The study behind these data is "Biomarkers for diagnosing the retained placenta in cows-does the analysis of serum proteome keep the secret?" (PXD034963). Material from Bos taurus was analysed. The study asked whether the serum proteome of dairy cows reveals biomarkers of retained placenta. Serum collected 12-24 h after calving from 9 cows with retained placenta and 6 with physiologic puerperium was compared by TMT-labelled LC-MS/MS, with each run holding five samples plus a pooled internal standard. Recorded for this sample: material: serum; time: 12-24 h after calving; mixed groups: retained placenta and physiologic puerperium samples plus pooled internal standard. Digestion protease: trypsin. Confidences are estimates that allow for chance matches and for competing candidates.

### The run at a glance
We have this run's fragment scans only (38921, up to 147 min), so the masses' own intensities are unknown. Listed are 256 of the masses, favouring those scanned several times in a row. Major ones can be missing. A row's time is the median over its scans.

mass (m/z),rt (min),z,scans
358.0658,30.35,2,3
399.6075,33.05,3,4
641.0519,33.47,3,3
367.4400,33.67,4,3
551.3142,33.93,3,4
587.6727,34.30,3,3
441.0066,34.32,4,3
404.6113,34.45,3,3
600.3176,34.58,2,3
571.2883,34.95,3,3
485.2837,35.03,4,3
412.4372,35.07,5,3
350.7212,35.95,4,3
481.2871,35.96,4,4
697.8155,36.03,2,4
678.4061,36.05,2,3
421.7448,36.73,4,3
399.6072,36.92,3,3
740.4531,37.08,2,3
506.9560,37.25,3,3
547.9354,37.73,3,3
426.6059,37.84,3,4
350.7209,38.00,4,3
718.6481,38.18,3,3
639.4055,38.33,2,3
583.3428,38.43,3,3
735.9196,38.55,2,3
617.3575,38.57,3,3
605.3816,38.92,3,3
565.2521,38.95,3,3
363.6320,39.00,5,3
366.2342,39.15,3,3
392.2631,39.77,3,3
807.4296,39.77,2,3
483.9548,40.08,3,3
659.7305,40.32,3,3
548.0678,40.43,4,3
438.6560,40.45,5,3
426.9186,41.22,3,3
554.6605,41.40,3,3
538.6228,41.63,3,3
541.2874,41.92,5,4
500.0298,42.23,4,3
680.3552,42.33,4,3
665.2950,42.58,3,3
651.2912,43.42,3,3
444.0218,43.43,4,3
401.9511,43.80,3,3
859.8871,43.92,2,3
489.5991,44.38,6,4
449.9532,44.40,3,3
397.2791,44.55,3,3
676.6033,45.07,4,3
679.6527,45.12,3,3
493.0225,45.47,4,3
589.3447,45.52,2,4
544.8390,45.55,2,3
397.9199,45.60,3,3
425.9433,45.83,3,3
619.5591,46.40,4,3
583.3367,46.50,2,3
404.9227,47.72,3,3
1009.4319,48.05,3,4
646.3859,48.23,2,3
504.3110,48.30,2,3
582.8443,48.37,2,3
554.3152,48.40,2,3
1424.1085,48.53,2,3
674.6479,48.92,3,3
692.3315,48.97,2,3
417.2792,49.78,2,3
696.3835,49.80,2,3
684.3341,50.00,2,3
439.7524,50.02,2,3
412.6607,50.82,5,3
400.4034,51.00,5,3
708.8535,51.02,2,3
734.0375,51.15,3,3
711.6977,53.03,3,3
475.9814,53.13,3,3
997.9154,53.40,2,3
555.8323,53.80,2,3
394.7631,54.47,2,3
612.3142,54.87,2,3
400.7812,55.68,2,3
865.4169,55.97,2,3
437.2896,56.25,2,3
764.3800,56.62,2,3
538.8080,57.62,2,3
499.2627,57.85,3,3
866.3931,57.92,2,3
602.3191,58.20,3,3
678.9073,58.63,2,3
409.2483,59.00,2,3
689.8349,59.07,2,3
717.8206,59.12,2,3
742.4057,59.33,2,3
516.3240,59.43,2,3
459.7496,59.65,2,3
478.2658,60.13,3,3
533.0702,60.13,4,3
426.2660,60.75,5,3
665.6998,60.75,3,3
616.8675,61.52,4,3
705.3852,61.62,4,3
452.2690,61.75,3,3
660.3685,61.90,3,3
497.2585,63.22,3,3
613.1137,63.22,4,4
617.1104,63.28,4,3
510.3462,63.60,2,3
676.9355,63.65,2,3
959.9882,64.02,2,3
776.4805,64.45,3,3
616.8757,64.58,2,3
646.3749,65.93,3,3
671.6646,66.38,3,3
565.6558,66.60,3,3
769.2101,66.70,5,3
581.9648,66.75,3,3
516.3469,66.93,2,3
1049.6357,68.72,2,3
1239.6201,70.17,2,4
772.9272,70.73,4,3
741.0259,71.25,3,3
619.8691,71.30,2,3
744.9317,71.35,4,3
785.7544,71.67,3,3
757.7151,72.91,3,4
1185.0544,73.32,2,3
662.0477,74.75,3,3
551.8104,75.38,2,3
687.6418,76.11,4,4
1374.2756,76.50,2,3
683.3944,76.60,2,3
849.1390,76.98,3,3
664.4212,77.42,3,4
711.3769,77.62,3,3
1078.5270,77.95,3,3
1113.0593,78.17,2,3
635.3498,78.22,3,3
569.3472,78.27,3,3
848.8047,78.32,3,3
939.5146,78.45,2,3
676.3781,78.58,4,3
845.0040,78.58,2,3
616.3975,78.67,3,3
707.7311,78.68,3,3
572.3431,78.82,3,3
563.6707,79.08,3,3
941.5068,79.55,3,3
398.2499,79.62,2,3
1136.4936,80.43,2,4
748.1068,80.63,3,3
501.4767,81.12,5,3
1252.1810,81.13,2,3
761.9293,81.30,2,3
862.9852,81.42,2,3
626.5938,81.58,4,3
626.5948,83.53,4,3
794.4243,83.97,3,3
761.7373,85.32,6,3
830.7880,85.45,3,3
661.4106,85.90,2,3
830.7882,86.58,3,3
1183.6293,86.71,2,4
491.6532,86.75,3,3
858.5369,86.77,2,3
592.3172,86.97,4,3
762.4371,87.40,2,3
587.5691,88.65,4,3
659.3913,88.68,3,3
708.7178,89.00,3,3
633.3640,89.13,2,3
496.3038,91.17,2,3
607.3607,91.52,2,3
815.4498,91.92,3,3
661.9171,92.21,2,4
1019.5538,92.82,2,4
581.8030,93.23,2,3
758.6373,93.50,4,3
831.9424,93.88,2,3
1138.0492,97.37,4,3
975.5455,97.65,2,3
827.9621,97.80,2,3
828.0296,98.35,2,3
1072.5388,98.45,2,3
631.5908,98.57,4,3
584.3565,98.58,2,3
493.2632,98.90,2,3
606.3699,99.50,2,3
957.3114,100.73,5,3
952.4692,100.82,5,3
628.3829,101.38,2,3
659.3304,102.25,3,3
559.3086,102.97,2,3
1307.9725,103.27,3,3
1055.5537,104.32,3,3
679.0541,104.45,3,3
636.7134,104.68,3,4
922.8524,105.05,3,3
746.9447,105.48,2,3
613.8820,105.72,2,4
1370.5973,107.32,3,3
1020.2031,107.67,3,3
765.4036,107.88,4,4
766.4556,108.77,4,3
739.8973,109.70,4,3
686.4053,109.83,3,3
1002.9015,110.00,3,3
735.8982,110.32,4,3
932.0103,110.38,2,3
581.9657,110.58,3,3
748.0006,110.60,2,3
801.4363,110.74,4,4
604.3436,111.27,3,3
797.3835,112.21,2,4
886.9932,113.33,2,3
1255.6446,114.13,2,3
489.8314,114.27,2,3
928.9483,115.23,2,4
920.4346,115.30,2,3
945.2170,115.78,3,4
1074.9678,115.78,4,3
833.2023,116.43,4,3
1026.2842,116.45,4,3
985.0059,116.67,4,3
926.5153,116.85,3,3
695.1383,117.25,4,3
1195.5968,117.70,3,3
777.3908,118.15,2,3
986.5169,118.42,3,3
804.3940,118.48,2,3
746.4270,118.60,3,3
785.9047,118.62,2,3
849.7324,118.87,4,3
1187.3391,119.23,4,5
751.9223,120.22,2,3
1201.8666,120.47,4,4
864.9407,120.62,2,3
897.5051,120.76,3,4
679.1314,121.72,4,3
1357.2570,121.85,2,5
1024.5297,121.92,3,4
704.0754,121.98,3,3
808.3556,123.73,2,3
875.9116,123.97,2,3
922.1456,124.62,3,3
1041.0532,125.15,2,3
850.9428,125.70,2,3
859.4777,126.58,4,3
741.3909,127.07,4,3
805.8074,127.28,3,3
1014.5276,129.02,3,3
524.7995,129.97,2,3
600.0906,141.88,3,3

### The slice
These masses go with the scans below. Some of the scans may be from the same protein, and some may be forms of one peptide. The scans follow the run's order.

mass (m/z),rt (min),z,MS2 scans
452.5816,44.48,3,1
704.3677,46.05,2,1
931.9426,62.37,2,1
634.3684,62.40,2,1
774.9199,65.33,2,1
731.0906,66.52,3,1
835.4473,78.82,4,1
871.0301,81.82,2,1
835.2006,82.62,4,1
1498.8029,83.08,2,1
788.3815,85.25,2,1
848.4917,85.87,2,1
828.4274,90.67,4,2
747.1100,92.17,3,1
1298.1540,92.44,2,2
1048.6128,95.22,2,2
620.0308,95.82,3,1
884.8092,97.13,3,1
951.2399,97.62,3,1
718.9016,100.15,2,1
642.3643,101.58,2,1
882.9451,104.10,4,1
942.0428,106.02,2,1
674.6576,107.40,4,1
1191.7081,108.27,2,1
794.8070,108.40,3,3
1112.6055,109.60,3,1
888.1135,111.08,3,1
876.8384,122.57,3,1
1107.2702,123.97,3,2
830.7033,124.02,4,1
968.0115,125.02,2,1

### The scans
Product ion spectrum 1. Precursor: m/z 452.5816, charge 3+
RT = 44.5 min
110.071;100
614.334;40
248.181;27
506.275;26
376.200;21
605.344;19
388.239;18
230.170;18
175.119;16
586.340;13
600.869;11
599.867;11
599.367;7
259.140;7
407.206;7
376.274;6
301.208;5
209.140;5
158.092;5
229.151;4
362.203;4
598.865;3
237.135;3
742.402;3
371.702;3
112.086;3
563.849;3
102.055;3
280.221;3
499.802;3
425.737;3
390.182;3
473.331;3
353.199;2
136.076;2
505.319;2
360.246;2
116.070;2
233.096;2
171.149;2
Annotated peaks:
175.119 y1 +R
407.206 y3 +MT
506.275 y4 +V
605.344 y5 +V
742.402 y6 +H
371.702 y6++
301.208 b1 +(tmt)-A
388.239 b2 +S
614.334 b4 +PE
376.200 b5++ +H
425.737 b6++ +V
158.092 y1-NH3
259.140 y2-NH3
390.182 y3-NH3
360.246 a2
586.340 a4
209.140 int(HV-CO)
233.096 int(MT)
237.135 int(HV)
102.055 imm(E)
110.071 imm(H)
112.086 imm(R-NH3)
230.170 intact tag
Possible sequences: {"(tmt)-ASPEHVVMTR": "near certain, 99%"}
Protein: Inter-alpha-trypsin inhibitor heavy chain H4 (ITIH4, Q3T052)

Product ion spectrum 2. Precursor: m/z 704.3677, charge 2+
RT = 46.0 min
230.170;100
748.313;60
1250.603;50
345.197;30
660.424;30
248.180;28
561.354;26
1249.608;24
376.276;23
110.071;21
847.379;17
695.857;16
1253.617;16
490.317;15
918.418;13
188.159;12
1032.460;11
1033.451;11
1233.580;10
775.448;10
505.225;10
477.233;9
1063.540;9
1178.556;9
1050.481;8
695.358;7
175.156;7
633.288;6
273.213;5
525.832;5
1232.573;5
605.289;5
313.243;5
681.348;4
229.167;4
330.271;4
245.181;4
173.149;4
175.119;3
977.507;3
Annotated peaks:
376.276 y1 +K(tmt)
490.317 y2 +N
561.354 y3 +A
660.424 y4 +V
775.448 y5 +D
1063.540 y7 +C(cam)Q
345.197 b1 +(tmt)-D
505.225 b2 +C(cam)
633.288 b3 +Q
748.313 b4 +D
847.379 b5 +V
918.418 b6 +A
1032.460 b7 +N
477.233 a2
605.289 a3
695.358 prec-H2O++
695.857 prec-NH3++
230.170 intact tag
Possible sequences: {"(tmt)-DC(cam)QDVANK(tmt)": "near certain, 99%"}
Protein: Fibrinogen gamma-B chain (FGG, P12799)

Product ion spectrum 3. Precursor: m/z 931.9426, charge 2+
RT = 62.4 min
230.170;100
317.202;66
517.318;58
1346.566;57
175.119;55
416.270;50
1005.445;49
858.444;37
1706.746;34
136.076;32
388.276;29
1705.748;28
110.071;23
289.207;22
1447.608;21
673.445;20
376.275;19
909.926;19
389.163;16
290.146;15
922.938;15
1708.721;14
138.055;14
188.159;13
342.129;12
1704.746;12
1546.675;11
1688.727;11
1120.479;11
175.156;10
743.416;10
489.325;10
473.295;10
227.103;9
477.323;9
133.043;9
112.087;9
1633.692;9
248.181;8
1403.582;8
Annotated peaks:
175.119 y1 +R
1005.445 y8
1120.479 y9 +D
1346.566 y11 +PE
1447.608 y12 +T
1546.675 y13 +V
317.202 b1 +(tmt)-S
416.270 b2 +V
517.318 b3 +T
743.416 b5 +PE
858.444 b6 +D
389.163 y3-NH3
289.207 a1
388.276 a2
489.325 a3
922.938 prec-H2O++
227.103 int(PE)
342.129 int(PED)
112.087 imm(R-NH3)
133.043 imm(C(cam))
136.076 imm(Y)
230.170 intact tag
Possible sequences: {"(tmt)-SVTPEDTATYYC(cam)AR": "very likely, 90%"}
Protein: Ig heavy chain variable region (A0A6B9SBJ6)

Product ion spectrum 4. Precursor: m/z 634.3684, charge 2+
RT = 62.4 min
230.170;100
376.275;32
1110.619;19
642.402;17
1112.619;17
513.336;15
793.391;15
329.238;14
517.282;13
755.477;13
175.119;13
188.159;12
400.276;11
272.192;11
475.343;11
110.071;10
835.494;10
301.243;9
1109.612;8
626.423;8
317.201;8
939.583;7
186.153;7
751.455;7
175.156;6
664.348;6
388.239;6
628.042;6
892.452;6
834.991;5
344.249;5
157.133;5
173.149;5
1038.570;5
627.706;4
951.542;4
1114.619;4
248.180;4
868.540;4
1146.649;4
Annotated peaks:
376.275 y1 +K(tmt)
475.343 y2 +V
751.455 y4 +FE
951.542 y6 +AE
317.201 b1 +(tmt)-S
388.239 b2 +A
517.282 b3 +E
664.348 b4 +F
793.391 b5 +E
892.452 b6 +V
230.170 intact tag
Possible sequences: {"(tmt)-SAEFEVK(tmt)": "near certain, 99%"}
Protein: Complement C3 (C3, Q2UVX4)

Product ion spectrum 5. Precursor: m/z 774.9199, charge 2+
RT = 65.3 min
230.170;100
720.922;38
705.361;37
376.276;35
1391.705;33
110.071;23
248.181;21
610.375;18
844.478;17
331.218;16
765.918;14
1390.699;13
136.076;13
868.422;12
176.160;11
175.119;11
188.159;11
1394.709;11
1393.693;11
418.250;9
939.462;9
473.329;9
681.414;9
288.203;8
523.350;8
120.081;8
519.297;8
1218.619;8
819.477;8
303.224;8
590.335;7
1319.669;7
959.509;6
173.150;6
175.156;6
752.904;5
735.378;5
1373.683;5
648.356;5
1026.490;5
Annotated peaks:
376.276 y1 +K(tmt)
610.375 y3 +SF
681.414 y4 +A
844.478 y5 +Y
959.509 y6 +D
1218.619 y9 +STA
331.218 b1 +(tmt)-T
418.250 b2 +S
519.297 b3 +T
590.335 b4 +A
705.361 b5 +D
868.422 b6 +Y
939.462 b7 +A
1026.490 b8 +S
303.224 a1
765.918 prec-H2O++
120.081 imm(F)
136.076 imm(Y)
230.170 intact tag
Possible sequences: {"(tmt)-TSTADYASFK(tmt)": "near certain, 99%"}
Protein: Fibrinogen gamma-B chain (FGG, P12799)

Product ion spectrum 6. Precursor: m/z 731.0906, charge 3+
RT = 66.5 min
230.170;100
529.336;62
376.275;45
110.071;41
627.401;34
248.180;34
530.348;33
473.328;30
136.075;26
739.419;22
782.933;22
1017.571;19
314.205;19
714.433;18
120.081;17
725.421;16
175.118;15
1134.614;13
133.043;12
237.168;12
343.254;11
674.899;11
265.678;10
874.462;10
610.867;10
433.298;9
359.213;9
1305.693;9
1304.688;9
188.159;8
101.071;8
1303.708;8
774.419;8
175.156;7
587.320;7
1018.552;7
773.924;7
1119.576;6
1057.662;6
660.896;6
Annotated peaks:
376.275 y1 +K(tmt)
433.298 y2 +G
530.348 y3 +P
265.678 y3++
627.401 y4 +P
314.205 y4++
714.433 y5 +S
359.213 b1 +(tmt)-E
1057.662 b5
529.336 b5++
610.867 b6++ +Y
674.899 b7++ +Q
739.419 b8++ +E
782.933 b9++ +S
773.924 b9-H2O++
774.419 b9-NH3++
725.421 prec-NH3+++
101.071 imm(Q)
136.075 imm(Y)
230.170 intact tag
Possible sequences: {"(tmt)-ELK(tmt)LDYQESPPGK(tmt)": "near certain, 99%"}
Protein: Inter-alpha-trypsin inhibitor heavy chain H4 (ITIH4, Q3T052)

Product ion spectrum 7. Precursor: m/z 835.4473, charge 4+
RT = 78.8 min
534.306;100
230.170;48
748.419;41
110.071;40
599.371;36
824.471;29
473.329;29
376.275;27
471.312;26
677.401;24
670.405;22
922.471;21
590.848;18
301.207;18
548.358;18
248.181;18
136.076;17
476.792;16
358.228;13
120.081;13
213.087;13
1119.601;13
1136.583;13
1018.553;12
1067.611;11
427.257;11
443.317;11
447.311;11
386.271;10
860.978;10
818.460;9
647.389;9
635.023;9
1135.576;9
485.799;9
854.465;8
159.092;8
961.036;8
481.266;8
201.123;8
Annotated peaks:
376.275 y1 +K(tmt)
447.311 y2 +A
548.358 y3 +T
677.401 y4 +E
824.471 y5 +F
481.266 y6++ +H
1018.553 y7 +G
1119.601 y8 +T
922.471 y15++
1136.583 y19++
386.271 b1 +(tmt)-R
427.257 b5++
476.792 b6++ +V
1067.611 b7 +N(deam)
534.306 b7++
590.848 b8++ +L
647.389 b9++ +L
748.419 b11++ +SD
854.465 b13++ +PD
201.123 int(LS)
213.087 int(DP)
110.071 imm(H)
120.081 imm(F)
230.170 intact tag
Possible sequences: {"(tmt)-RPQELVN(deam)LLSDPDQGVEVTGHFETAK(tmt)": "near certain, 99%"}
Protein: Inter-alpha-trypsin inhibitor heavy chain H4 (ITIH4, Q3T052)

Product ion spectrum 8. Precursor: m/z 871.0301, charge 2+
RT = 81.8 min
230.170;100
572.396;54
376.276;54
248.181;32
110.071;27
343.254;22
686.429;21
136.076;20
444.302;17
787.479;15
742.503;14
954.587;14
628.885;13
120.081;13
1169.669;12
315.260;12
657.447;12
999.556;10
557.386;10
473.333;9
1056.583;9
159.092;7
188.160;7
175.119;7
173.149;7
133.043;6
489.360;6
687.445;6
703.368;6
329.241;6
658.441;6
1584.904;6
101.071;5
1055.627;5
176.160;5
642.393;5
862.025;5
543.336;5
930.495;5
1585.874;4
Annotated peaks:
376.276 y1 +K(tmt)
572.396 y3 +PV
742.503 y5 +GI
954.587 y7 +PD
1055.627 y8 +T
343.254 b1 +(tmt)-I
444.302 b2 +T
557.386 b3 +I
686.429 b4 +E
787.479 b5 +T
999.556 b7 +PD
1056.583 b8 +G
1169.669 b9 +I
315.260 a1
862.025 prec-H2O++
230.170 intact tag
Possible sequences: {"(tmt)-ITIETPDGIPVK(tmt)": "near certain, 99%"}
Protein: Complement C3 (C3, Q2UVX4)

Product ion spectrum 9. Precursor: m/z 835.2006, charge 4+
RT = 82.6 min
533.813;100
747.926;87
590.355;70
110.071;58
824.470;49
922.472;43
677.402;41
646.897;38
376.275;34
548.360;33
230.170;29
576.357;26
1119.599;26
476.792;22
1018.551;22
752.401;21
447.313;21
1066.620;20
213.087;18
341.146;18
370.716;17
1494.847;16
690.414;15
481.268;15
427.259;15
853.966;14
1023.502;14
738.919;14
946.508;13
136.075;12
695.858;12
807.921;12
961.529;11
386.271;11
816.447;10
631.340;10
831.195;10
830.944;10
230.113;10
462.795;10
Against scan 7, this peptide measures about 0.99 Da lighter. The peaks in common include that scan's y2, y3, y4, y5, y6++, y7, y8 and y15++. Shifted by that mass, divided by the ion's charge: scan 7's b7 to 1066.620, b7++ to 533.813, b8++ to 590.355, b9++ to 646.897, b11++ to 747.926.
Annotated peaks:
376.275 y1 +K(tmt)
447.313 y2 +A
548.360 y3 +T
677.402 y4 +E
824.470 y5 +F
961.529 y6 +H
481.268 y6++
1018.551 y7 +G
1119.599 y8 +T
752.401 y12++
922.472 y15++ +PDQ
1023.502 y17++ +SD
386.271 b1 +(tmt)-R
370.716 b4++ +PQE
427.259 b5++ +L
476.792 b6++ +V
1066.620 b7 +N
533.813 b7++
590.355 b8++ +L
646.897 b9++ +L
690.414 b10++ +S
1494.847 b11 +D
747.926 b11++
853.966 b13++ +PD
946.508 b15++ +QG
807.921 y13-NH3++
738.919 b11-H2O++
830.944 prec-NH3++++
213.087 int(DP)
341.146 int(PDQ)
110.071 imm(H)
230.170 intact tag
831.195 prec-NH3++++ 13C
Possible sequences: {"(tmt)-RPQELVNLLSDPDQGVEVTGHFETAK(tmt)": "near certain, 99%"}
Protein: Inter-alpha-trypsin inhibitor heavy chain H4 (ITIH4, Q3T052)

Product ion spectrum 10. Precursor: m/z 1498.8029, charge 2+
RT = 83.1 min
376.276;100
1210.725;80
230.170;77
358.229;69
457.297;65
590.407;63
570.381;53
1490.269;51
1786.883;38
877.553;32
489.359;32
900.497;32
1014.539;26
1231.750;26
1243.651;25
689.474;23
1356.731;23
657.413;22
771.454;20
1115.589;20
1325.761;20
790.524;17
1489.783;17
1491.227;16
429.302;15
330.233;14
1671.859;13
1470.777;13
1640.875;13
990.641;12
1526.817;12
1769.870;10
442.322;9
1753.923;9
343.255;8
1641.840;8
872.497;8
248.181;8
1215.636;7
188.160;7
Annotated peaks:
376.276 y1 +K(tmt)
489.359 y2 +I
590.407 y3 +T
689.474 y4 +V
790.524 y5 +T
877.553 y6 +S
990.641 y7 +L
1210.725 y9 +GY
1325.761 y10 +N(deam)
1526.817 y12 +SN
1640.875 y13 +N
358.229 b1 +(tmt)-Q
457.297 b2 +V
570.381 b3 +L
657.413 b4 +S
771.454 b5 +N
900.497 b6 +E
1014.539 b7 +N
1115.589 b8 +T
1243.651 b9 +Q
1356.731 b10 +L
1470.777 b11 +N
1671.859 b13 +SN
1786.883 b14 +N(deam)
330.233 a1
429.302 a2
1489.783 prec-H2O++
230.170 intact tag
Possible sequences: {"(tmt)-QVLSNENTQLNSNN(deam)GYLSTVTIK(tmt)": "near certain, 99%"}
Protein: Complement C3 (C3, Q2UVX4)

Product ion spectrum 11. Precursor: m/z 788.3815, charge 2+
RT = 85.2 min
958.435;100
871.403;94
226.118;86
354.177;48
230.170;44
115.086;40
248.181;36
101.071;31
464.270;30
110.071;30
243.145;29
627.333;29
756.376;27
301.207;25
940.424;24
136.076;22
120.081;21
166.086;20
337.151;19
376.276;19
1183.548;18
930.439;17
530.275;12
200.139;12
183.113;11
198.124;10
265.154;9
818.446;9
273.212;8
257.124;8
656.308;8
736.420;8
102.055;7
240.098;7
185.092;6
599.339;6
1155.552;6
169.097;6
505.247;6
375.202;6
Annotated peaks:
166.086 y1 +F
265.154 y2 +V
301.207 b1 +(tmt)-A
464.270 b2 +Y
627.333 b3 +Y
756.376 b4 +E
871.403 b5 +D
958.435 b6 +S
1183.548 b8 +PQ
375.202 y3-H2O
940.424 b6-H2O
273.212 a1
599.339 a3
930.439 a6
1155.552 a8
185.092 int(SP)
198.124 int(PQ-CO)
226.118 int(PQ)
257.124 int(QQ)
354.177 int(PQQ)
101.071 imm(Q)
102.055 imm(E)
120.081 imm(F)
136.076 imm(Y)
230.170 intact tag
Possible sequences: {"(tmt)-AYYEDSPQQVF": "near certain, 99%"}
Protein: Complement C3 (C3, Q2UVX4)

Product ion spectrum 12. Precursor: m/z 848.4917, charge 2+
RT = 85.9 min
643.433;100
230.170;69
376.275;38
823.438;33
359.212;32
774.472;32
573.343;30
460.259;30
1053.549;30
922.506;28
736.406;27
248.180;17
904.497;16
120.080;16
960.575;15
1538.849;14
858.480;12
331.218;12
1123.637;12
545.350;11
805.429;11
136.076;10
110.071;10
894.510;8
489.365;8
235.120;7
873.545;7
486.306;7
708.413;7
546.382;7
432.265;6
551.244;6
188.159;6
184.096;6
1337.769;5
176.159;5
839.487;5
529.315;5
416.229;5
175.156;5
Annotated peaks:
376.275 y1 +K(tmt)
546.382 y3 +GL
643.433 y4 +P
774.472 y5 +M
873.545 y6 +V
960.575 y7 +S
1123.637 y8 +Y
1337.769 y10 +TL
359.212 b1 +(tmt)-E
460.259 b2 +T
573.343 b3 +L
736.406 b4 +Y
823.438 b5 +S
922.506 b6 +V
1053.549 b7 +M
805.429 b5-H2O
904.497 b6-H2O
331.218 a1
432.265 a2
545.350 a3
708.413 a4
894.510 a6
839.487 prec-H2O++
136.076 imm(Y)
230.170 intact tag
Possible sequences: {"(tmt)-ETLYSVMPGLK(tmt)": "near certain, 99%"}
Protein: Inter-alpha-trypsin inhibitor heavy chain H4 (ITIH4, Q3T052)

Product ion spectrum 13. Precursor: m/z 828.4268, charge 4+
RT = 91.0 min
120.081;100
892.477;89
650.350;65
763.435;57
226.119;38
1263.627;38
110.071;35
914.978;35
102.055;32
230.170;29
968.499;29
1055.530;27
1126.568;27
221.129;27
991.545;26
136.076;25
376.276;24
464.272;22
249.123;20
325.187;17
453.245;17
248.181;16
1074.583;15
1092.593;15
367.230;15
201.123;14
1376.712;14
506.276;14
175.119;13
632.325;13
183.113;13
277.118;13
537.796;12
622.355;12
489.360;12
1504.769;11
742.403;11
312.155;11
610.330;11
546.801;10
Compared with scan 1, the neutral mass is about 1954.96 Da heavier. Recurring here: scan 1's y1, y4 and y6.
Annotated peaks:
175.119 y1 +R
506.276 y4 +VMT
742.403 y6 +HV
968.499 y8 +PE
1055.530 y9 +S
1126.568 y10 +A
1263.627 y11 +H
1376.712 y12 +I
1504.769 y13 +Q
914.978 y16++ +PQV
464.272 b2 +(tmt)-FS
650.350 b3 +W
763.435 b4 +I
892.477 b5 +E
991.545 b6 +V
1092.593 b7 +T
1074.583 b7-H2O
622.355 a3
183.113 int(VT-H2O)
201.123 int(VT)
221.129 int(TF-CO)
226.119 int(PQ)
249.123 int(TF)
277.118 int(FE)
325.187 int(PQV)
453.245 int(PQVQ)
102.055 imm(E)
110.071 imm(H)
120.081 imm(F)
230.170 intact tag
Possible sequences: {"(tmt)-FSWIEVTFENPQVQIHASPEHVVMTR": "near certain, 99%"}
Protein: Inter-alpha-trypsin inhibitor heavy chain H4 (ITIH4, Q3T052)

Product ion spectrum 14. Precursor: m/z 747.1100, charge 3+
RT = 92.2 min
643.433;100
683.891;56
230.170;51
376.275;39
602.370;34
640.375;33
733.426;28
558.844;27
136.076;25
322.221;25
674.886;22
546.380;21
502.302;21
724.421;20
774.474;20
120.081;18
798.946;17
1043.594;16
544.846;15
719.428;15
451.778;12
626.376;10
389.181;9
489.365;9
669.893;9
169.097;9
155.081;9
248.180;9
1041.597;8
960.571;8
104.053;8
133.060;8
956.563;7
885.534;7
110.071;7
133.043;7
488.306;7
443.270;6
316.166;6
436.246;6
Against scan 12, this peptide measures about 543.34 Da heavier. Shared peaks include that scan's y1, y3, y4, y5 and y7.
Annotated peaks:
376.275 y1 +K(tmt)
546.380 y3 +GL
643.433 y4 +P
322.221 y4++
774.474 y5 +M
960.571 y7 +SV
451.778 b3++ +(tmt)-WK(tmt)E
502.302 b4++ +T
558.844 b5++ +L
640.375 b6++ +Y
683.891 b7++ +S
733.426 b8++ +V
798.946 b9++ +M
674.886 b7-H2O++
724.421 b8-H2O++
155.081 int(PG)
104.053 imm(M)
136.076 imm(Y)
230.170 intact tag
Possible sequences: {"(tmt)-WK(tmt)ETLYSVMPGLK(tmt)": "near certain, 99%"}
Protein: Inter-alpha-trypsin inhibitor heavy chain H4 (ITIH4, Q3T052)

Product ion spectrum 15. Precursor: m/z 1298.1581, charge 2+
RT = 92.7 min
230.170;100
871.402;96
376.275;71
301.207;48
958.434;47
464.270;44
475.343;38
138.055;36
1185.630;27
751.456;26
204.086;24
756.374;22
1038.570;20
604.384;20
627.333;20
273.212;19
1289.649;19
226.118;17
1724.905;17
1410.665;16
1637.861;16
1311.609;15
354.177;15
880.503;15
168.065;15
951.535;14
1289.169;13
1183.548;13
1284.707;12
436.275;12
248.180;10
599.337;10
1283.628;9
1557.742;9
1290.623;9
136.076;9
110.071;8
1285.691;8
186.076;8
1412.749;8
Against scan 11, this peptide measures about 1019.55 Da heavier. The peaks in common include scan 11's b1, b2, b3, b4, b5, b6 and b8. Moved by the same mass: scan 11's y1 to 1185.630 (y8 here), y2 to 1284.707 (y9 here).
Annotated peaks:
376.275 y1 +K(tmt)
475.343 y2 +V
604.384 y3 +E
751.456 y4 +F
880.503 y5 +E
951.535 y6 +A
1038.570 y7 +S
1185.630 y8 +F
1284.707 y9 +V
1412.749 y10 +Q
1637.861 y12 +PQ
1724.905 y13 +S
301.207 b1 +(tmt)-A
464.270 b2 +Y
627.333 b3 +Y
756.374 b4 +E
871.402 b5 +D
958.434 b6 +S
1183.548 b8 +PQ
1311.609 b9 +Q
1410.665 b10 +V
1557.742 b11 +F
273.212 a1
436.275 a2
599.337 a3
1289.649 prec-NH3++
226.118 int(PQ)
354.177 int(PQQ)
136.076 imm(Y)
230.170 intact tag
Possible sequences: {"(tmt)-AYYEDSPQQVFSAEFEVK(tmt)": "near certain, 99%"}
Protein: Complement C3 (C3, Q2UVX4)

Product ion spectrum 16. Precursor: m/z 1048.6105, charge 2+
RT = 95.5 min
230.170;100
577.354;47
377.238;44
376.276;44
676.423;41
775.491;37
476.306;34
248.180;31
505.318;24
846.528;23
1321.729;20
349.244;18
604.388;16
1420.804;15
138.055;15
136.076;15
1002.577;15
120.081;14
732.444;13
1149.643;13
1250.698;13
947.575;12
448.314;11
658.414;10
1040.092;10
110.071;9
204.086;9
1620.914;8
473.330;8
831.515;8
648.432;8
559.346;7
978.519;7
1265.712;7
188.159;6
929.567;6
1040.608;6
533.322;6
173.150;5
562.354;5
Annotated peaks:
376.276 y1 +K(tmt)
505.318 y2 +E
604.388 y3 +V
732.444 y4 +Q
831.515 y5 +V
1002.577 y7 +GN
1149.643 y8 +F
1250.698 y9 +T
1321.729 y10 +A
1420.804 y11 +V
1620.914 y13 +TV
377.238 b1 +(tmt)-F
476.306 b2 +V
577.354 b3 +T
676.423 b4 +V
775.491 b5 +V
846.528 b6 +A
947.575 b7 +T
1265.712 b10 +FGN
559.346 b3-H2O
658.414 b4-H2O
929.567 b7-H2O
349.244 a1
448.314 a2
648.432 a4
1040.092 prec-NH3++
120.081 imm(F)
230.170 intact tag
Possible sequences: {"(tmt)-FVTVVATFGNVQVEK(tmt)": "near certain, 99%"}
Protein: Complement C3 (C3, Q2UVX4)

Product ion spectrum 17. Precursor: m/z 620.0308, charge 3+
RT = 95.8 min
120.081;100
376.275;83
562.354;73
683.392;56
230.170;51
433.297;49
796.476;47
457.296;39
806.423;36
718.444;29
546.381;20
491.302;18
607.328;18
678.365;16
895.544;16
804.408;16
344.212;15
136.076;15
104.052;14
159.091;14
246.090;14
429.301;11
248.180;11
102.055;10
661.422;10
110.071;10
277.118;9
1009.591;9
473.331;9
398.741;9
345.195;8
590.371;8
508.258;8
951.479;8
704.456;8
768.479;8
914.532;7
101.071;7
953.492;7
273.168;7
Annotated peaks:
376.275 y1 +K(tmt)
562.354 y2 +W
661.422 y3 +V
718.444 y4 +G
344.212 b1 +(tmt)-N
457.296 b2 +I
683.392 b4 +PE
796.476 b5 +L
895.544 b6 +V
1009.591 b7 +N
273.168 y2-NH3++
429.301 a2
768.479 a5
246.090 int(NM)
102.055 imm(E)
104.052 imm(M)
159.091 imm(W)
230.170 intact tag
Possible sequences: {"(tmt)-NIPELVNMGVWK(tmt)": "very likely, 90%"}
Protein: Complement C3 (C3, Q2UVX4)

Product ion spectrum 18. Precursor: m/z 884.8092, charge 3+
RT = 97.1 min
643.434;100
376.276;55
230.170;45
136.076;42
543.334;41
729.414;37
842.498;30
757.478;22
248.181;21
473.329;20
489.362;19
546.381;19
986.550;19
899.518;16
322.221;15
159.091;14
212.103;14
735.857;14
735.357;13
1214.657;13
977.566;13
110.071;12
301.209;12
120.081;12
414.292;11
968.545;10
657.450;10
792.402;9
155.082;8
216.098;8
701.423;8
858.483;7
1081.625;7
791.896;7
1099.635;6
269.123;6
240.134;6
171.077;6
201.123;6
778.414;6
Annotated peaks:
376.276 y1 +K(tmt)
489.362 y2 +L
657.450 y4 +PA
301.209 b1 +(tmt)-A
414.292 b2 +L
543.334 b3 +E
729.414 b4 +W
1214.657 b9
701.423 a4
136.076 imm(Y)
159.091 imm(W)
230.170 intact tag
Possible sequences: {"(tmt)-ALEWVGEISGGGDTDYNPALK(tmt) isolated at M+2": "likely, 75%", "none of these": "long shot, 25%"}
Protein: Ig heavy chain variable region (A0A6B9SBJ6), if the peptide is right

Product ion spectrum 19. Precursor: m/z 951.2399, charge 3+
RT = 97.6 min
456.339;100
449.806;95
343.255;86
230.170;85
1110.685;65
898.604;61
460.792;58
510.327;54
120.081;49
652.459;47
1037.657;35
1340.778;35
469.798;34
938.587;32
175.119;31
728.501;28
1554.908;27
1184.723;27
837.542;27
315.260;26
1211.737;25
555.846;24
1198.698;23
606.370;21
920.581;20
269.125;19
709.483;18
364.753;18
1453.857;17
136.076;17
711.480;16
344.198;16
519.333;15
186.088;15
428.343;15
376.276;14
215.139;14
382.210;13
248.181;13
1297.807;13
Annotated peaks:
175.119 y1 +R
728.501 y4 +PVK(tmt)
364.753 y4++
898.604 y6 +GI
449.806 y6++
1110.685 y8 +PD
555.846 y8++
1211.737 y9 +T
606.370 y9++
1340.778 y10 +E
1453.857 y11 +I
1554.908 y12 +T
1198.698 y20++
343.255 b1 +(tmt)-L
456.339 b2 +L
652.459 b4 +PV
709.483 b5 +G
837.542 b6 +Q
938.587 b7 +T
1037.657 b8 +V
1184.723 b9 +F
1297.807 b10 +I
920.581 b7-H2O
315.260 a1
428.343 a2
186.088 int(GQ)
215.139 int(IT)
382.210 int(PVGQ)
120.081 imm(F)
230.170 intact tag
Possible sequences: {"(tmt)-LLPVGQTVFITIETPDGIPVK(tmt)R": "near certain, 99%"}
Protein: Complement C3 (C3, Q2UVX4)

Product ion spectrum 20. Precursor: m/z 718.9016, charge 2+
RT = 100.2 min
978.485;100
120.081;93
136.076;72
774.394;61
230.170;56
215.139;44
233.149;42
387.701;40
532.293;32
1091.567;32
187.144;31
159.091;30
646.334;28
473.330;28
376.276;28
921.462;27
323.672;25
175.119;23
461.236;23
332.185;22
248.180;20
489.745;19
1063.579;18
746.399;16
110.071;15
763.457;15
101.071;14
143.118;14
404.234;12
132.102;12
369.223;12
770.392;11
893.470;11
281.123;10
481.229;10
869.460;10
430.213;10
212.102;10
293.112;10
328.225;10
Annotated peaks:
132.102 y1 +L
233.149 y2 +T
404.234 b2 +(tmt)-SS
532.293 b3 +Q
646.334 b4 +N
774.394 b5 +Q
921.462 b6 +F
978.485 b7 +G
1091.567 b8 +I
215.139 y2-H2O
328.225 y3-H2O
746.399 a5
893.470 a6
1063.579 a8
101.071 imm(Q)
120.081 imm(F)
230.170 intact tag
Possible sequences: {"(tmt)-SSQNQFGILTL": "near certain, 99%"}
Protein: Complement C3 (C3, Q2UVX4)

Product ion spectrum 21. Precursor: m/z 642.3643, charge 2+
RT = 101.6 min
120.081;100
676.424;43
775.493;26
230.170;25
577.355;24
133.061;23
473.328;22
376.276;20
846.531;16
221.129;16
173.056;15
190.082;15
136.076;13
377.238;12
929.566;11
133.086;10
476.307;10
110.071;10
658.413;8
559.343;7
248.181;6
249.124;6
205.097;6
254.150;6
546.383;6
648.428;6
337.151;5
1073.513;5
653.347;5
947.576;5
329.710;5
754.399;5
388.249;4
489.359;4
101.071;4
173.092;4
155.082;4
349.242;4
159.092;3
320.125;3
Relative to scan 16, the neutral mass is about 812.49 Da lighter. Recurring here: scan 16's b1, b2, b3, b4, b5, b6 and b7. Moved by the same mass: scan 16's y7 to 190.082 (y2 here), y8 to 337.151 (y3 here).
Annotated peaks:
133.061 y1 +N
190.082 y2 +G
337.151 y3 +F
377.238 b1 +(tmt)-F
476.307 b2 +V
577.355 b3 +T
676.424 b4 +V
775.493 b5 +V
846.531 b6 +A
947.576 b7 +T
173.056 y2-NH3
320.125 y3-NH3
559.343 b3-H2O
658.413 b4-H2O
929.566 b7-H2O
349.242 a1
648.428 a4
155.082 int(AT-H2O)
173.092 int(AT)
205.097 int(FG)
221.129 int(TF-CO)
249.124 int(TF)
120.081 imm(F)
230.170 intact tag
Possible sequences: {"(tmt)-FVTVVATFGN": "near certain, 99%"}
Protein: Complement C3 (C3, Q2UVX4)

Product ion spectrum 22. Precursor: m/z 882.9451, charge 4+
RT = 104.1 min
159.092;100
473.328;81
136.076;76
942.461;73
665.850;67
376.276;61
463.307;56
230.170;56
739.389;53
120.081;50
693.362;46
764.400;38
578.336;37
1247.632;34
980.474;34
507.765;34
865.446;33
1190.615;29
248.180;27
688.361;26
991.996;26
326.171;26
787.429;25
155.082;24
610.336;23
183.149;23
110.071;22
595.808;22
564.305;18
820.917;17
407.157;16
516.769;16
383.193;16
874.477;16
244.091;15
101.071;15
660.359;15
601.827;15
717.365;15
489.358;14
Annotated peaks:
376.276 y1 +K(tmt)
463.307 y2 +S
578.336 y3 +D
693.362 y4 +D
764.400 y5 +A
865.446 y6 +T
980.474 y7 +D
1190.615 y9 +PL
595.808 y9++
1247.632 y10 +G
717.365 y11++ +W
688.361 b4
787.429 b5 +V
516.769 b8++ +SGT
601.827 b10++ +LG
665.850 b11++ +Q
739.389 b12++ +F
820.917 b13++ +Y
942.461 b15++ +QD
991.996 b16++ +V
507.765 b8-H2O++
564.305 b9-H2O++
155.082 int(GP)
244.091 int(QD)
326.171 int(PLD)
383.193 int(GPLD)
407.157 int(YQD)
101.071 imm(Q)
110.071 imm(H)
120.081 imm(F)
136.076 imm(Y)
159.092 imm(W)
230.170 intact tag
Possible sequences: {"(tmt)-FSSHVSGTLGQFYQDVLWGPLDTADDSK(tmt)": "near certain, 99%"}
Protein: Inter-alpha-trypsin inhibitor heavy chain H4 (ITIH4, Q3T052)

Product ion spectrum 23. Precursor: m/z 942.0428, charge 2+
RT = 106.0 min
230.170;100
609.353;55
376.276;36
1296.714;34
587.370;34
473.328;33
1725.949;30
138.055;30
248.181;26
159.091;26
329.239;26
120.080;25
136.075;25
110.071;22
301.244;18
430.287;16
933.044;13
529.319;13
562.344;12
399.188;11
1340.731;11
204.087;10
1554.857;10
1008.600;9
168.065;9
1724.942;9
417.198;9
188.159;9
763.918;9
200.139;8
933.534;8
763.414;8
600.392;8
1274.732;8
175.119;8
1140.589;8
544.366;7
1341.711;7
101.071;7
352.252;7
Annotated peaks:
376.276 y1 +K(tmt)
587.370 y4 +GPG
1340.731 y10
1554.857 y12 +TI
329.239 b1 +(tmt)-V
430.287 b2 +T
600.392 b4 +IG
1296.714 b9
301.244 a1
933.044 prec-H2O++
933.534 prec-NH3++
120.080 imm(F)
159.091 imm(W)
230.170 intact tag
Possible sequences: {"(tmt)-VTIGLLFWDGPGK(tmt) plus a sodium ion in place of a proton (+21.982 Da), site not determined": "very likely, 90%"}
Protein: Inter-alpha-trypsin inhibitor heavy chain H4 (ITIH4, Q3T052)

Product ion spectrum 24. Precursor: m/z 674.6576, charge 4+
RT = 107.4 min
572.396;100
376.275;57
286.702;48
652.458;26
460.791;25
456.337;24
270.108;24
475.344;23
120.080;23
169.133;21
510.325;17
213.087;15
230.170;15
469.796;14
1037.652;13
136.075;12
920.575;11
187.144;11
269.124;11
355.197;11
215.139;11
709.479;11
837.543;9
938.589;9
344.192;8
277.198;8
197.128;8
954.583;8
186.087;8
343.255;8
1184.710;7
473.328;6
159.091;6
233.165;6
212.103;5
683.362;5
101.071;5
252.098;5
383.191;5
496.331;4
Relative to scan 19, this peptide measures about 156.10 Da lighter. Shared peaks include that scan's b1, b2, b4, b5, b6, b7 and b8. Shifted by that mass, divided by the ion's charge: that scan's y4 to 572.396 (y3 here), y4++ to 286.702 (y3++ here), y8 to 954.583 (y7 here).
Annotated peaks:
376.275 y1 +K(tmt)
475.344 y2 +V
572.396 y3 +P
286.702 y3++
954.583 y7
343.255 b1 +(tmt)-L
456.337 b2 +L
652.458 b4 +PV
709.479 b5 +G
837.543 b6 +Q
938.589 b7 +T
1037.652 b8 +V
920.575 b7-H2O
169.133 int(PV-CO)
186.087 int(GQ)
187.144 int(IT-CO)
197.128 int(PV)
213.087 int(PD)
215.139 int(IT)
270.108 int(PDG)
383.191 int(PDGI)
101.071 imm(Q)
120.080 imm(F)
230.170 intact tag
Possible sequences: {"(tmt)-LLPVGQTVFITIETPDGIPVK(tmt)": "near certain, 99%"}
Protein: Complement C3 (C3, Q2UVX4)

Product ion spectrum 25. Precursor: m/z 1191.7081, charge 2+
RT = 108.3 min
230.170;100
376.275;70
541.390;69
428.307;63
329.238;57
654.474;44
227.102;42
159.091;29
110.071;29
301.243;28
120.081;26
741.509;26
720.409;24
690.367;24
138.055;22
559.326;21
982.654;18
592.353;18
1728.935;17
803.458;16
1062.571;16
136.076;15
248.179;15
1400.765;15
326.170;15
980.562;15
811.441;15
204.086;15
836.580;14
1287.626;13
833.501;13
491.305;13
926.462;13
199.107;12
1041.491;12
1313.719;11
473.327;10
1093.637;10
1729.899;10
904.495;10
Annotated peaks:
376.275 y1 +K(tmt)
491.305 y2 +D
592.353 y3 +T
720.409 y4 +Q
833.501 y5 +I
980.562 y6 +F
1093.637 y7 +L
1313.719 y9 +GY
1400.765 y10 +S
1728.935 y13 +SLQ
329.238 b1 +(tmt)-V
428.307 b2 +V
541.390 b3 +L
654.474 b4 +I
741.509 b5 +S
982.654 b7 +LQ
836.580 b6-H2O
301.243 a1
120.081 imm(F)
136.076 imm(Y)
230.170 intact tag
Possible sequences: {"(tmt)-VVLISLQSGYLFIQTDK(tmt)": "near certain, 99%"}
Protein: Complement C3 (C3, Q2UVX4)

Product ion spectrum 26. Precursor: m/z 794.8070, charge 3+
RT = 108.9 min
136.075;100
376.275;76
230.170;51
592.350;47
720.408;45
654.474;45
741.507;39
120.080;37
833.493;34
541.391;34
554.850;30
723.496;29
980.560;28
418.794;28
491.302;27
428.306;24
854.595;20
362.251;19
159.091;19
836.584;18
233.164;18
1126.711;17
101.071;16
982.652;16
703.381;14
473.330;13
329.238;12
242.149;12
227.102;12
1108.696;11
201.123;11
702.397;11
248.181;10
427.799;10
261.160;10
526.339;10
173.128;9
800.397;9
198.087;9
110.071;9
Same neutral mass as scan 25, at another charge. The peaks in common include scan 25's b5, b7, y1, y2, y3, y4, y5 and y6.
Annotated peaks:
376.275 y1 +K(tmt)
491.302 y2 +D
592.350 y3 +T
720.408 y4 +Q
833.493 y5 +I
980.560 y6 +F
329.238 b1 +(tmt)-V
428.306 b2 +V
541.391 b3 +L
654.474 b4 +I
741.507 b5 +S
854.595 b6 +L
982.652 b7 +Q
1126.711 b9 +SG
702.397 y4-H2O
703.381 y4-NH3
723.496 b5-H2O
836.584 b6-H2O
1108.696 b9-H2O
173.128 int(IS-CO)
201.123 int(IS)
233.164 int(LF-CO)
242.149 int(LQ)
261.160 int(LF)
101.071 imm(Q)
120.080 imm(F)
136.075 imm(Y)
230.170 intact tag
Possible sequences: {"(tmt)-VVLISLQSGYLFIQTDK(tmt)": "near certain, 99%"}
Protein: Complement C3 (C3, Q2UVX4)

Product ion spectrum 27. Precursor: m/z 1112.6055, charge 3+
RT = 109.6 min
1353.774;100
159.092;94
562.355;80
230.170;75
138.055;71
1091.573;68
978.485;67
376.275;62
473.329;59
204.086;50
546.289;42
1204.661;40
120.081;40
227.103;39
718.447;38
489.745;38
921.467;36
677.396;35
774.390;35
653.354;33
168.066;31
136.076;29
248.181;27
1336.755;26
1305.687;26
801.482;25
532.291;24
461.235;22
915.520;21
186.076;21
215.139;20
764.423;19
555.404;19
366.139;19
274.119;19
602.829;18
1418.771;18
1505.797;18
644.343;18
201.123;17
Against scan 17, the neutral mass is about 1477.72 Da heavier. Recurring here: that scan's y1, y2 and y4.
Annotated peaks:
376.275 y1 +K(tmt)
562.355 y2 +W
718.447 y4 +GV
532.291 b3 +(tmt)-SSQ
774.390 b5 +NQ
921.467 b6 +F
978.485 b7 +G
1091.573 b8 +I
1204.661 b9 +L
1305.687 b10 +T
1418.771 b11 +L
1505.797 b12 +S
801.482 y5-CH4SO
915.520 y6-CH4SO
1353.774 y10-CH4SO
201.123 int(LS)
215.139 int(LT)
227.103 int(PE)
274.119 int(SW)
120.081 imm(F)
159.092 imm(W)
230.170 intact tag
Possible sequences: {"(tmt)-SSQNQFGILTLSWNIPELVNM(ox)GVWK(tmt)": "near certain, 98%"}
Protein: Complement C3 (C3, Q2UVX4)

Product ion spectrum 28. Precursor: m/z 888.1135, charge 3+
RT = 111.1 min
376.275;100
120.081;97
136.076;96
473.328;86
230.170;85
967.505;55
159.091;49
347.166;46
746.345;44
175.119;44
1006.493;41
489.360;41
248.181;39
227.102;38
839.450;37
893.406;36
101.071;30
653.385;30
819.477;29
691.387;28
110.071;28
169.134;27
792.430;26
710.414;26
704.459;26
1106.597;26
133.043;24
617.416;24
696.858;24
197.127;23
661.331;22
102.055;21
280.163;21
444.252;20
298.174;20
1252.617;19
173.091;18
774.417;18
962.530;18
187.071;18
Annotated peaks:
175.119 y1 +R
347.166 y3 +GD
746.345 y7
893.406 y8 +F
1006.493 y9 +I
653.385 b3 +(tmt)-FLY
839.450 b5 +GE
967.505 b6 +Q
101.071 imm(Q)
102.055 imm(E)
120.081 imm(F)
136.076 imm(Y)
230.170 intact tag
Possible sequences: {"(tmt)-FLYGEQVDGTAFVIFGVQDGDR": "very likely, 90%"}
Protein: Complement C3 (C3, Q2UVX4)

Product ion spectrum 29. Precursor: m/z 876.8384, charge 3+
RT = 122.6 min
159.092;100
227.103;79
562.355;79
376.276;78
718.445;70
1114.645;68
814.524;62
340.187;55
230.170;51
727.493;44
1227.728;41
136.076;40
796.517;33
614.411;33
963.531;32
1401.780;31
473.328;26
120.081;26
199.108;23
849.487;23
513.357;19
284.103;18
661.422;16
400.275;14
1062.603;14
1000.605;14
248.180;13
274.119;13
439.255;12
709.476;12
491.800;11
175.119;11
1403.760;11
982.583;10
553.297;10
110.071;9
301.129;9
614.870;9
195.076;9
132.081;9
Compared with scan 17, this peptide measures about 770.42 Da heavier. Shared peaks include that scan's y1, y2, y3 and y4. Moved by the same mass: that scan's b1 to 1114.645 (b8 here), b2 to 1227.728 (b9 here).
Annotated peaks:
376.276 y1 +K(tmt)
562.355 y2 +W
661.422 y3 +V
718.445 y4 +G
849.487 y5 +M
963.531 y6 +N
1062.603 y7 +V
1401.780 y10 +PEL
400.275 b2 +(tmt)-GI
513.357 b3 +L
614.411 b4 +T
727.493 b5 +L
814.524 b6 +S
1000.605 b7 +W
1114.645 b8 +N
1227.728 b9 +I
709.476 b5-H2O
796.517 b6-H2O
982.583 b7-H2O
199.108 int(PE-CO)
227.103 int(PE)
274.119 int(SW)
301.129 int(WN)
340.187 int(IPE)
439.255 int(PELV)
553.297 int(PELVN)
159.092 imm(W)
230.170 intact tag
Possible sequences: {"(tmt)-GILTLSWNIPELVNMGVWK(tmt)": "near certain, 99%"}
Protein: Complement C3 (C3, Q2UVX4)

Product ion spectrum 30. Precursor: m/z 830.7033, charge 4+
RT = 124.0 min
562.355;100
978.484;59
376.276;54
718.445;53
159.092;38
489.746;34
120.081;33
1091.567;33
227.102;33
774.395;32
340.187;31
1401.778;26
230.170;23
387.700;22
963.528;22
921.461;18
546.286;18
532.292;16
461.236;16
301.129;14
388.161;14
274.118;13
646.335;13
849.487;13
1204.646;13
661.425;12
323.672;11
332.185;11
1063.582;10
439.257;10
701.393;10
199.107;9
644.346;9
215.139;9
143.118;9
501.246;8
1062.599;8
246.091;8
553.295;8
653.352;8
Compared with scan 27, the neutral mass is about 16.01 Da lighter. Shared peaks include that scan's b5, b6, b7, b8, b9, y1, y2 and y4.
Annotated peaks:
376.276 y1 +K(tmt)
562.355 y2 +W
661.425 y3 +V
718.445 y4 +G
849.487 y5 +M
963.528 y6 +N
1062.599 y7 +V
1401.778 y10 +PEL
701.393 y10++
532.292 b3 +(tmt)-SSQ
646.335 b4 +N
774.395 b5 +Q
921.461 b6 +F
978.484 b7 +G
1091.567 b8 +I
1204.646 b9 +L
644.346 y9-NH3++
199.107 int(PE-CO)
215.139 int(LT)
227.102 int(PE)
246.091 int(NM)
274.118 int(SW)
301.129 int(WN)
340.187 int(IPE)
388.161 int(SWN)
439.257 int(PELV)
501.246 int(LSWN)
553.295 int(PELVN)
120.081 imm(F)
159.092 imm(W)
230.170 intact tag
Possible sequences: {"(tmt)-SSQNQFGILTLSWNIPELVNMGVWK(tmt)": "near certain, 99%"}
Protein: Complement C3 (C3, Q2UVX4)

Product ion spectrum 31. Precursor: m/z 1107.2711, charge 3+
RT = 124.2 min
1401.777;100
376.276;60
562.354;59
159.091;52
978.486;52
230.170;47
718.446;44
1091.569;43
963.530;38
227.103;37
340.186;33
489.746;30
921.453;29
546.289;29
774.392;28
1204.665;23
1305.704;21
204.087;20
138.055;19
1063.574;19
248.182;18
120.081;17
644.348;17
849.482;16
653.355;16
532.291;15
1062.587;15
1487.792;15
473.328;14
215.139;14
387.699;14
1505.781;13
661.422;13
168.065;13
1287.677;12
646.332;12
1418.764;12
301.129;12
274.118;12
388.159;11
Same neutral mass as scan 30, in a different charge state and at about the same time. Shared peaks include that scan's y1, y2, y3, y4, y5, y6, y7 and y10.
Annotated peaks:
376.276 y1 +K(tmt)
562.354 y2 +W
661.422 y3 +V
718.446 y4 +G
849.482 y5 +M
963.530 y6 +N
1062.587 y7 +V
1401.777 y10 +PEL
532.291 b3 +(tmt)-SSQ
646.332 b4 +N
774.392 b5 +Q
921.453 b6 +F
978.486 b7 +G
1091.569 b8 +I
1204.665 b9 +L
1305.704 b10 +T
1418.764 b11 +L
644.348 y9-NH3++
1287.677 b10-H2O
1487.792 b12-H2O
1063.574 a8
215.139 int(LT)
227.103 int(PE)
274.118 int(SW)
301.129 int(WN)
340.186 int(IPE)
388.159 int(SWN)
120.081 imm(F)
159.091 imm(W)
230.170 intact tag
Possible sequences: {"(tmt)-SSQNQFGILTLSWNIPELVNMGVWK(tmt)": "near certain, 99%"}
Protein: Complement C3 (C3, Q2UVX4)

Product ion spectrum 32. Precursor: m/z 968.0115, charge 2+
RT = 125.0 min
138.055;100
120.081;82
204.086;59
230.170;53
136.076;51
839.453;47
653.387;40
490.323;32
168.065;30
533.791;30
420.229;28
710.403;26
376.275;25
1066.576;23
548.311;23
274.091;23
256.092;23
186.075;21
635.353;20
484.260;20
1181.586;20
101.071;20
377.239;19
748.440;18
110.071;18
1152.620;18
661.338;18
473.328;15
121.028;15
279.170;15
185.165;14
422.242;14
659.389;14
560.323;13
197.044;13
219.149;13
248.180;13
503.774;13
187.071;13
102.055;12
Annotated peaks:
279.170 y2 +IF
377.239 b1 +(tmt)-F
490.323 b2 +L
653.387 b3 +Y
710.403 b4 +G
839.453 b5 +E
1066.576 b7 +QV
101.071 imm(Q)
102.055 imm(E)
120.081 imm(F)
136.076 imm(Y)
230.170 intact tag
Possible sequences: {"(tmt)-FLYGEQVDGTAFVIF": "near certain, 99%"}
Protein: Complement C3 (C3, Q2UVX4)

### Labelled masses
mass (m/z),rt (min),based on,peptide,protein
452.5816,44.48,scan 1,(tmt)-ASPEHVVMTR,ITIH4
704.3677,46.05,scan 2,(tmt)-DC(cam)QDVANK(tmt),FGG
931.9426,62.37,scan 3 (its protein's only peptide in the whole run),(tmt)-SVTPEDTATYYC(cam)AR,Ig heavy chain variable region (A0A6B9SBJ6) (rests on one peptide)
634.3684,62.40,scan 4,(tmt)-SAEFEVK(tmt),C3
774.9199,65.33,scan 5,(tmt)-TSTADYASFK(tmt),FGG
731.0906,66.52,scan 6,(tmt)-ELK(tmt)LDYQESPPGK(tmt),ITIH4
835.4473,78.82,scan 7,(tmt)-RPQELVN(deam)LLSDPDQGVEVTGHFETAK(tmt),ITIH4
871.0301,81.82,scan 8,(tmt)-ITIETPDGIPVK(tmt),C3
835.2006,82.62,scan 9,(tmt)-RPQELVNLLSDPDQGVEVTGHFETAK(tmt),ITIH4
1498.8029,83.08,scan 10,(tmt)-QVLSNENTQLNSNN(deam)GYLSTVTIK(tmt),C3
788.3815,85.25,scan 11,(tmt)-AYYEDSPQQVF,C3
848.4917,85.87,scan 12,(tmt)-ETLYSVMPGLK(tmt),ITIH4
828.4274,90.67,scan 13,(tmt)-FSWIEVTFENPQVQIHASPEHVVMTR,ITIH4
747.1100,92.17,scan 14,(tmt)-WK(tmt)ETLYSVMPGLK(tmt),ITIH4
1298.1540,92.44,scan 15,(tmt)-AYYEDSPQQVFSAEFEVK(tmt),C3
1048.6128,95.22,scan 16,(tmt)-FVTVVATFGNVQVEK(tmt),C3
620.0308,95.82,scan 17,(tmt)-NIPELVNMGVWK(tmt),C3
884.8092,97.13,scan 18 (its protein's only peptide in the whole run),(tmt)-ALEWVGEISGGGDTDYNPALK(tmt) isolated at M+2 (uncertain),"Ig heavy chain variable region (A0A6B9SBJ6), if the peptide is right (rests on one peptide)"
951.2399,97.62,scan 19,(tmt)-LLPVGQTVFITIETPDGIPVK(tmt)R,C3
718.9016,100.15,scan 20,(tmt)-SSQNQFGILTL,C3
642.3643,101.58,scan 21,(tmt)-FVTVVATFGN,C3
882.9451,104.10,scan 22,(tmt)-FSSHVSGTLGQFYQDVLWGPLDTADDSK(tmt),ITIH4
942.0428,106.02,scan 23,"(tmt)-VTIGLLFWDGPGK(tmt) and a sodium ion in place of a proton (+21.982 Da), position not fixed by the fragments",ITIH4
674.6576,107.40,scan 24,(tmt)-LLPVGQTVFITIETPDGIPVK(tmt),C3
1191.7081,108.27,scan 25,(tmt)-VVLISLQSGYLFIQTDK(tmt),C3
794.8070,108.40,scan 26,(tmt)-VVLISLQSGYLFIQTDK(tmt),C3
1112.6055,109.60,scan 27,(tmt)-SSQNQFGILTLSWNIPELVNM(ox)GVWK(tmt),C3
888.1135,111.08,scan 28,(tmt)-FLYGEQVDGTAFVIFGVQDGDR,C3
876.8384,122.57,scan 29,(tmt)-GILTLSWNIPELVNMGVWK(tmt),C3
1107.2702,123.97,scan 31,(tmt)-SSQNQFGILTLSWNIPELVNMGVWK(tmt),C3
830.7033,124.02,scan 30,(tmt)-SSQNQFGILTLSWNIPELVNMGVWK(tmt),C3
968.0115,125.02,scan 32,(tmt)-FLYGEQVDGTAFVIF,C3

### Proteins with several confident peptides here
- Scans 1, 6, 7, 9, 12, 13, 14, 22 and 23: 8 peptides of Inter-alpha-trypsin inhibitor heavy chain H4 (ITIH4, Q3T052). These scans cover residues 738-763, 766-791, 800-812, 829-841, 853-880 and 895-907 of its 916 residues.
- Scans 2 and 5: 2 peptides of Fibrinogen gamma-B chain (FGG, P12799). These scans cover residues 176-183 and 282-291 of its 444 residues.
- Scans 4, 8, 10, 11, 15, 16, 17, 19, 20, 21, 24, 25, 26, 27, 28, 29, 30, 31 and 32: 16 peptides of Complement C3 (C3, Q2UVX4). These scans cover residues 67-89, 104-135, 155-176, 180-204, 207-224 and 258-279 of its 1661 residues.